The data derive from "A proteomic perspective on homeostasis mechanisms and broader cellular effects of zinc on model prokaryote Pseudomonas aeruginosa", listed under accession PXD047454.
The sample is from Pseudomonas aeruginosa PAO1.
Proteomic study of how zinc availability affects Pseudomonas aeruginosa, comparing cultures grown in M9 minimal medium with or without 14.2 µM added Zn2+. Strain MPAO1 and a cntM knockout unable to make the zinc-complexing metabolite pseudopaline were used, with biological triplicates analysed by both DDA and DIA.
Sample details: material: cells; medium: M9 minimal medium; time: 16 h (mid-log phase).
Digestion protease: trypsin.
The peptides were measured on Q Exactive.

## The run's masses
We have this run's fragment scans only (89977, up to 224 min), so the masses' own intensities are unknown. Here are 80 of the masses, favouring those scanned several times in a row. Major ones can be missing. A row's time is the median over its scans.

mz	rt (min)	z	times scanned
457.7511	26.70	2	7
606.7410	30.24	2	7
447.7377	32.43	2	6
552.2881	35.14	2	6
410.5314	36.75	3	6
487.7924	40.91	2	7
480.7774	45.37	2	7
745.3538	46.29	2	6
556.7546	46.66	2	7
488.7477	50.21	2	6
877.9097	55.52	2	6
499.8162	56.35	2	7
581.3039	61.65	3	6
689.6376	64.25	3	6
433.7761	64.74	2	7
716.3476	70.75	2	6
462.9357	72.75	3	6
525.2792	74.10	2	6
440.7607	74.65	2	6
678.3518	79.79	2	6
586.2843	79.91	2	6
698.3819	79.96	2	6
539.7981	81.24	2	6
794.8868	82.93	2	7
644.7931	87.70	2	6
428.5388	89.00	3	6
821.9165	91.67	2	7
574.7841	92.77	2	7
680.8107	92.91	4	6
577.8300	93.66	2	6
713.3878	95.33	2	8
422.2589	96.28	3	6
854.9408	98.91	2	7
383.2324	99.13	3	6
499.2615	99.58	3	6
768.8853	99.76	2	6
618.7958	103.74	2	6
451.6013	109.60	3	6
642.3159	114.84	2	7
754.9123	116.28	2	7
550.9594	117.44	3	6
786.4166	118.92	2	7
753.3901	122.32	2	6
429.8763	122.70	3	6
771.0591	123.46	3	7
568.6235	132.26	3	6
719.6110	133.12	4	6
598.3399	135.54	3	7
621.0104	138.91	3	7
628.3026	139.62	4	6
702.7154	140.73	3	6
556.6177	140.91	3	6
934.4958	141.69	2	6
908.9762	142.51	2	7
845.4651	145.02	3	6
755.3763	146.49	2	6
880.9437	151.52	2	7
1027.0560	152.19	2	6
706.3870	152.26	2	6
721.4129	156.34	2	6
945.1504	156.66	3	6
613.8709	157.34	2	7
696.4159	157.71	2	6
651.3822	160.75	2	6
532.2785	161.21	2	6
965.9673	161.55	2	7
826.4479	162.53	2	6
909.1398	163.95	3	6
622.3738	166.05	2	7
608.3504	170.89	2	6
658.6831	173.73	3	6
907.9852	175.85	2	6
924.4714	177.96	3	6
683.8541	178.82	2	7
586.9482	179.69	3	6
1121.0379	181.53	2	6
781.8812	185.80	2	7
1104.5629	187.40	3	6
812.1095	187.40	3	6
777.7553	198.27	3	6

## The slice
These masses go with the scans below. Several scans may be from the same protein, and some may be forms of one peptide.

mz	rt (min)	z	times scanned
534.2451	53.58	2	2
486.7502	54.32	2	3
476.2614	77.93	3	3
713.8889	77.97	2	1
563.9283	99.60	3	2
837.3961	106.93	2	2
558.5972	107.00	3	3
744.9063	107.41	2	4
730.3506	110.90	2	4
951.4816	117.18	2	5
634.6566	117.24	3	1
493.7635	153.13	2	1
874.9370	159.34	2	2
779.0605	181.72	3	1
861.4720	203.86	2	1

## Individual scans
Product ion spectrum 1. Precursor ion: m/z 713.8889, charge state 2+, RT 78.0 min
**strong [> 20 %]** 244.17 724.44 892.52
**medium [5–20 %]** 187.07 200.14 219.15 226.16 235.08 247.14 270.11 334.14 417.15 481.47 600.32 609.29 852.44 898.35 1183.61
Proposed peptide: VFTNIHSAVVDPK
Match confidence: 90%
Lower-ranked matches: nothing close
Fragment matches: y(2) 244.17; b(11) 1183.61; b(2) 247.14; y(2)-H2O 226.16; y(8) 852.44; a(2) 219.15

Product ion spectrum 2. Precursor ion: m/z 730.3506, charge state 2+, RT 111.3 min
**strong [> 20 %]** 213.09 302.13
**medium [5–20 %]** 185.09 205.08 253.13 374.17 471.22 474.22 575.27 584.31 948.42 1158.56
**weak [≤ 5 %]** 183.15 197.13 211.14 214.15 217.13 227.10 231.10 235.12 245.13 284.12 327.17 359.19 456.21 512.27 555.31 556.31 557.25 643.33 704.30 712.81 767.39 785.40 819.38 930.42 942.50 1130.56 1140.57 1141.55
Proposed peptide: TDKETPFEPIPDA
Match confidence: 99%
Lower-ranked matches: nothing close
Fragment matches: y(3) 302.13; int. PD 213.09; b(10) 1158.56; int. PFE 374.17; int. PD-CO 185.09; b(8) 948.42; b(5) 575.27; b(4) 474.22; y(2) 205.08; int. PFEP 471.22; int. PFEPI 584.31; int. PF 245.13; int. PI-CO 183.15; b(8)-H2O 930.42; y(3)-H2O 284.12; int. PF-CO 217.13; b(5)-H2O 557.25; b(4)-H2O 456.21; b(7) 819.38; int. EP 227.10; y(5) 512.27; int. PI 211.14; b(3)-H2O 327.17; int. ET 231.10; int. KET 359.19

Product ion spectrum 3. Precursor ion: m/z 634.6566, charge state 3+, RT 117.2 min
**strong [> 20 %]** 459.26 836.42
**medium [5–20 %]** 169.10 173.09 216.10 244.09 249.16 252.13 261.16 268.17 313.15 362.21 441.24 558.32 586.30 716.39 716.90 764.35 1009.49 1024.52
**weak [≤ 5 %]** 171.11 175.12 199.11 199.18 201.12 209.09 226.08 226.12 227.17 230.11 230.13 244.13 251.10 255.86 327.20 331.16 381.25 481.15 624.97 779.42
Proposed peptide: ATPAVLNNDGLDYVPTNK
Match confidence: 90%
Lower-ranked matches: nothing close
Fragment matches: y(4) 459.26; y(7) 836.42; y(2) 261.16; int. PAV 268.17; int. PA 169.10; y(4)-H2O 441.24; b(2) 173.09; y(5) 558.32; int. PTN 313.15; y(3) 362.21; int. TN 216.10; b(3)-H2O 252.13; int. AV 171.11; int. PAVL 381.25; int. TP 199.11; y(2)-NH3 244.13; int. VLN 327.20; y(4)++ 230.13

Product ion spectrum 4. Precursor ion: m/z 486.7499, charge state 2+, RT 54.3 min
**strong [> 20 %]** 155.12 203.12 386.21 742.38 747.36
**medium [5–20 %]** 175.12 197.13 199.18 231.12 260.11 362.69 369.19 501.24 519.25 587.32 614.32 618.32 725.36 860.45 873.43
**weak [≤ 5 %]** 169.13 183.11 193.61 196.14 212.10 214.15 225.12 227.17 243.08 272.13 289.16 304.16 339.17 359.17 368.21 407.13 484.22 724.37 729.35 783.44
Proposed peptide: VMQLDPNR
Match confidence: 99%
Lower-ranked matches: nothing close
Fragment matches: y(3) 386.21; a(2) 203.12; y(6) 742.38; y(5) 614.32; y(1) 175.12; y(4) 501.24; y(6)-H2O++ 362.69; y(3)-NH3 369.19; int. MQ 260.11; y(6)-NH3 725.36; b(2) 231.12; y(7) 873.43; b(3) 359.17; y(6)-H2O 724.37; int. PN 212.10; y(2)-NH3 272.13; y(3)-H2O 368.21; y(4)-NH3 484.22; y(2) 289.16

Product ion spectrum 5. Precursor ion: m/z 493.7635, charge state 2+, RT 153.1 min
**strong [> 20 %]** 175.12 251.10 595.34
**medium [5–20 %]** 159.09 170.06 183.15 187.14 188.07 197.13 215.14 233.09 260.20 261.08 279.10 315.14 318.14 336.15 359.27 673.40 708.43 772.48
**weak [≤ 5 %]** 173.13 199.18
Proposed peptide: DYLSTFLK
Match confidence: 90%
Lower-ranked matches: nothing close
Fragment matches: a(2) 251.10; y(5) 595.34; y(6) 708.43; y(2) 260.20; int. STF-H2O 318.14; b(2) 279.10; b(2)-H2O 261.08; int. STF 336.15

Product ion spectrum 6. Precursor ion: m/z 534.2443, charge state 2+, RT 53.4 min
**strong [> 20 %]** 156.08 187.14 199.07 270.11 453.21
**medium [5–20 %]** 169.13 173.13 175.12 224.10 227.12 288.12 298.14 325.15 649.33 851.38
Proposed peptide: no reliable match

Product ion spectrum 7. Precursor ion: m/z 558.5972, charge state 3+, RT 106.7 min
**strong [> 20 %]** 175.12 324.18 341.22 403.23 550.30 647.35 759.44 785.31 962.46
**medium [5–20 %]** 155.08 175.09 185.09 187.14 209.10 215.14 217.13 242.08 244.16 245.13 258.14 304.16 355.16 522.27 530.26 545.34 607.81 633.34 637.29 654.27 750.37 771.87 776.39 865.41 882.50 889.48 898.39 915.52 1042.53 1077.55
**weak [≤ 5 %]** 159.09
Proposed peptide: MAQEHGMIEPFVER
Match confidence: 99%
Lower-ranked matches: nothing close
Fragment matches: y(5) 647.35; y(4) 550.30; y(1) 175.12; b(7) 785.31; y(5)++ 324.18; y(3) 403.23; int. PF-CO 217.13; y(9) 1077.55; b(6) 654.27; y(6) 776.39; y(2) 304.16; a(2) 175.09; b(8) 898.39; y(10)++ 607.81; y(7) 889.48; int. PF 245.13; y(13)++ 771.87

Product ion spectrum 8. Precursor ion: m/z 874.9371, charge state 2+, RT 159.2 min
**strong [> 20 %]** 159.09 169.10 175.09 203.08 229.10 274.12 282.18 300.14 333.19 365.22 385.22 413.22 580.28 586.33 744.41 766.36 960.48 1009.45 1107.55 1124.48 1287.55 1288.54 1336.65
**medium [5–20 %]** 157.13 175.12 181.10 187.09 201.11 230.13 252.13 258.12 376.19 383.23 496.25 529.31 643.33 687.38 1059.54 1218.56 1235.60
Proposed peptide: MPALTQFTDGTGPVWK
Match confidence: 99%
Lower-ranked matches: nothing close
Fragment matches: b(3) 300.14; W immonium 159.09; y(12) 1336.65; int. PAL 282.18; y(10) 1107.55; y(2) 333.19; y(7) 744.41; y(9) 960.48; int. PA 169.10; y(5) 586.33; b(2) 229.10; a(4) 385.22; b(4) 413.22; int. PALT 383.23; y(11) 1235.60; y(4) 529.31; a(2) 201.11; b(5)-H2O 496.25; y(6) 687.38
Likely interfering peptide: AMAWYDNEWGFSNR, charge 2, m/z 873.87; its peaks: y(1) 175.12; b(2) 203.08; b(3) 274.12; y(3) 376.19; y(5) 580.28; y(6) 766.36; y(8) 1009.45; y(9) 1124.48

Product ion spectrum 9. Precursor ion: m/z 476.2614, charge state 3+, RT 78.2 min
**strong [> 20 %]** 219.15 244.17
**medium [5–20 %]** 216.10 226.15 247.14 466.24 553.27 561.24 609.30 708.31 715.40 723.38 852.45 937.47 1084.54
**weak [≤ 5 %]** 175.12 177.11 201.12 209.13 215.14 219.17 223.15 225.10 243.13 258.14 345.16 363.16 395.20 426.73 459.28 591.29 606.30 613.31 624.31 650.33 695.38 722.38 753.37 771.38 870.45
Same neutral mass as scan 1, at another charge and at about the same time. The peaks in common include that scan's b(2), y(2) and y(8).
Proposed peptide: VFTNIHSAVVDPK
Match confidence: 90%
Lower-ranked matches: nothing close
Fragment matches: y(2) 244.17; a(2) 219.15; y(2)-H2O 226.15; int. TN 216.10; y(8) 852.45; b(2) 247.14; int. TNIH 466.24; y(7) 715.40; int. HS 225.10; b(8) 870.45; y(8)++ 426.73; int. FTN-H2O 345.16; int. HSAV 395.20; int. SAV 258.14; int. FTN 363.16

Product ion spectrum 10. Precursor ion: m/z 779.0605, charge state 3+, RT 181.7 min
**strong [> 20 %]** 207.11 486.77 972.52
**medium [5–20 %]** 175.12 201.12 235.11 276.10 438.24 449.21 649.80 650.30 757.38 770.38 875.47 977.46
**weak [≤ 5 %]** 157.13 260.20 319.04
Proposed peptide: SFVDINSDVC[Carbamidomethyl]IIPPNSFALAR
Match confidence: 90%
Lower-ranked matches: nothing close
Fragment matches: y(9) 972.52; y(9)++ 486.77; a(2) 207.11; y(8) 875.47; b(4) 449.21; b(2) 235.11; y(8)++ 438.24; y(1) 175.12; b(9) 977.46

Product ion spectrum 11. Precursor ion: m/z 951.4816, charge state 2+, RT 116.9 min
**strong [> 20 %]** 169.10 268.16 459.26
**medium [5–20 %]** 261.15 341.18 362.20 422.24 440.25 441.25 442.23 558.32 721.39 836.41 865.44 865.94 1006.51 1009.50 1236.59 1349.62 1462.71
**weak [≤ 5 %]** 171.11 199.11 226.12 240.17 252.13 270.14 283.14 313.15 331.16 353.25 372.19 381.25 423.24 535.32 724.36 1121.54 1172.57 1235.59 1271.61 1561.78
The same neutral mass as scan 3, in a different charge state and at about the same time. Recurring here: that scan's y(2), y(3), y(4), y(5) and y(7).
Proposed peptide: ATPAVLNNDGLDYVPTNK
Match confidence: 99%
Lower-ranked matches: nothing close
Fragment matches: y(4) 459.26; int. PAV 268.16; int. PA 169.10; y(13) 1462.71; b(4) 341.18; y(4)-H2O 441.25; y(2) 261.15; y(12) 1349.62; y(5) 558.32; y(3) 362.20; y(9) 1006.51; y(6) 721.39; y(4)-NH3 442.23; y(16)++ M+1 865.94; b(5) 440.25; b(5)-H2O 422.24; y(7) 836.41; y(11) M+1 1236.59; y(16)++ 865.44; int. PTN 313.15; int. PAVL 381.25; y(11) 1235.59; y(14) 1561.78; int. TP 199.11; y(10) 1121.54; b(3)-H2O 252.13; b(3) 270.14; int. AV 171.11; b(6)-H2O 535.32

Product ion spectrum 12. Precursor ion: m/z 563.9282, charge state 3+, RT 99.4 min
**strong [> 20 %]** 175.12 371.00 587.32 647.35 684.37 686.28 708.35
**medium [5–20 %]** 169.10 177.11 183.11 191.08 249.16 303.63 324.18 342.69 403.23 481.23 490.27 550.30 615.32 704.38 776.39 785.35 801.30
Compared with scan 7, the neutral mass is about 15.99 Da heavier. The peaks in common include scan 7's y(1), y(3), y(4), y(5), y(5)++ and y(6). Moved by the same mass: that scan's b(7) to 801.30.
Proposed peptide: MAQEHGM[Oxidation]IEPFVER
Match confidence: 60%
Lower-ranked matches: M[Oxidation]AQEHGMIEPFVER, probability 25%
These differ only in where the modification sits.
Fragment matches for the leading candidate: y(5) 647.35; y(1) 175.12; y(3) 403.23; y(5)++ 324.18; y(4) 550.30; b(7) 801.30; y(6) 776.39

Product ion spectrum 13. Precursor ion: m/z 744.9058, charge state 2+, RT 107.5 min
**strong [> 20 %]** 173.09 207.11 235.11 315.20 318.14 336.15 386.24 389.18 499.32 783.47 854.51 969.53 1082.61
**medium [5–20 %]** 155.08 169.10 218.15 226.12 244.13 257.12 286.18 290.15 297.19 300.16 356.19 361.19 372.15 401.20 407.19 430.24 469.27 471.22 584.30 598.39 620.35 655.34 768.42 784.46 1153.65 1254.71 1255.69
Proposed peptide: YATALDAGQVLAPAK
Match confidence: 99%
Lower-ranked matches: nothing close
Fragment matches: y(3) 315.20; b(2) 235.11; y(10) 969.53; y(4) 386.24; a(2) 207.11; b(3)-H2O 318.14; y(8) 783.47; y(9) 854.51; b(3) 336.15; y(11) 1082.61; int. AT 173.09; y(5) 499.32; b(4)-H2O 389.18; y(12) 1153.65; y(2) 218.15; int. ATA-H2O 226.12; y(13) 1254.71; int. AGQV 356.19; b(4) 407.19; int. AGQ 257.12; y(6) 598.39; int. DAGQ 372.15; int. TAL 286.18; int. AP 169.10; int. ALD 300.16; int. TALD 401.20; int. AT-H2O 155.08; int. ATA 244.13; y(3)-H2O 297.19

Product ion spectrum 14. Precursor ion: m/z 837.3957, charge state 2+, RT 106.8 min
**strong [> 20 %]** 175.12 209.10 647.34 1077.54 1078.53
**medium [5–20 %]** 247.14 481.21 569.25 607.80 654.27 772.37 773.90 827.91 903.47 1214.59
Same neutral mass as scan 7, in a different charge state and at about the same time. Recurring here: that scan's b(6), y(1), y(5), y(9) and y(10)++.
Proposed peptide: MAQEHGMIEPFVER
Match confidence: 90%
Lower-ranked matches: nothing close
Fragment matches: y(9) 1077.54; y(5) 647.34; y(1) 175.12; y(10) 1214.59; y(10)++ 607.80; b(6) 654.27; int. FV 247.14

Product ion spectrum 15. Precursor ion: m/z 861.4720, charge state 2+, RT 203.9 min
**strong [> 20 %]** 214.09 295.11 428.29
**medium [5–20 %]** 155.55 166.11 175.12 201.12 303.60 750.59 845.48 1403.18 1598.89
Proposed peptide: FM[Oxidation]LQDLLGNFVPALK
Match confidence: 60%
Lower-ranked matches: nothing close
Fragment matches: y(4) 428.29; b(2) 295.11; y(8) 845.48

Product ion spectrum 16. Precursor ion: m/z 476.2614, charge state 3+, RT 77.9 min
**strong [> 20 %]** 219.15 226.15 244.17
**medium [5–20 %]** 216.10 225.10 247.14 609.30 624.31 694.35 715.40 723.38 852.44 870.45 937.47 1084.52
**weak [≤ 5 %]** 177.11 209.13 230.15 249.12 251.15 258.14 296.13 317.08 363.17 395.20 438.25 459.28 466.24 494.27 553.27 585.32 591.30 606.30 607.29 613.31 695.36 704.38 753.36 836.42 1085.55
The same precursor as scan 9 and at about the same time. The peaks in common include that scan's b(2), b(8), y(2), y(7) and y(8).
Proposed peptide: VFTNIHSAVVDPK
Match confidence: 90%
Lower-ranked matches: nothing close
Fragment matches: y(2) 244.17; a(2) 219.15; y(2)-H2O 226.15; int. TN 216.10; y(8) 852.44; y(7) 715.40; b(2) 247.14; b(8) 870.45; int. HS 225.10; int. HSAV 395.20; int. TNIH 466.24; int. SAV 258.14; int. HSA 296.13; int. IH 251.15; int. FT 249.12; int. FTN 363.17

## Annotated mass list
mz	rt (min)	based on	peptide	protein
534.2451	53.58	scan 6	unknown	-
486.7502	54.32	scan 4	VMQLDPNR	CstA N-terminal domain-containing protein (Q9HVI3)
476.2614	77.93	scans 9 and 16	VFTNIHSAVVDPK	dcd
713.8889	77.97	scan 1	VFTNIHSAVVDPK	dcd
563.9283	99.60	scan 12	MAQEHGM[Oxidation]IEPFVER (site uncertain)	dcd
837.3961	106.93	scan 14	MAQEHGMIEPFVER	dcd
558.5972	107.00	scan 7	MAQEHGMIEPFVER	dcd
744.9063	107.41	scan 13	YATALDAGQVLAPAK	CstA N-terminal domain-containing protein (Q9HVI3)
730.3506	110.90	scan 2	TDKETPFEPIPDA	CstA N-terminal domain-containing protein (Q9HVI3)
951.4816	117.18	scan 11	ATPAVLNNDGLDYVPTNK	CstA N-terminal domain-containing protein (Q9HVI3)
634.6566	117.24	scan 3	ATPAVLNNDGLDYVPTNK	CstA N-terminal domain-containing protein (Q9HVI3)
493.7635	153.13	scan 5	DYLSTFLK	CstA N-terminal domain-containing protein (Q9HVI3)
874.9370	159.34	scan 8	MPALTQFTDGTGPVWK	CstA N-terminal domain-containing protein (Q9HVI3)
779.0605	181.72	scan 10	SFVDINSDVC[Carbamidomethyl]IIPPNSFALAR	dcd
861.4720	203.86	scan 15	FM[Oxidation]LQDLLGNFVPALK (uncertain)	CstA N-terminal domain-containing protein (Q9HVI3), if the peptide is right

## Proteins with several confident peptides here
- Scans 1, 7, 9, 10, 12, 14 and 16: 3 peptides of dCTP deaminase (dcd, Q9HYC9). These scans cover residues 12-25, 55-67 and 73-93 of its 188 residues.
- Scans 2, 3, 4, 5, 8, 11 and 13: 6 peptides of CstA N-terminal domain-containing protein (PA4606, Q9HVI3). These scans cover residues 63-88, 283-290, 310-325, 615-629 and 676-688 of its 688 residues. Scan 15 may belong here too.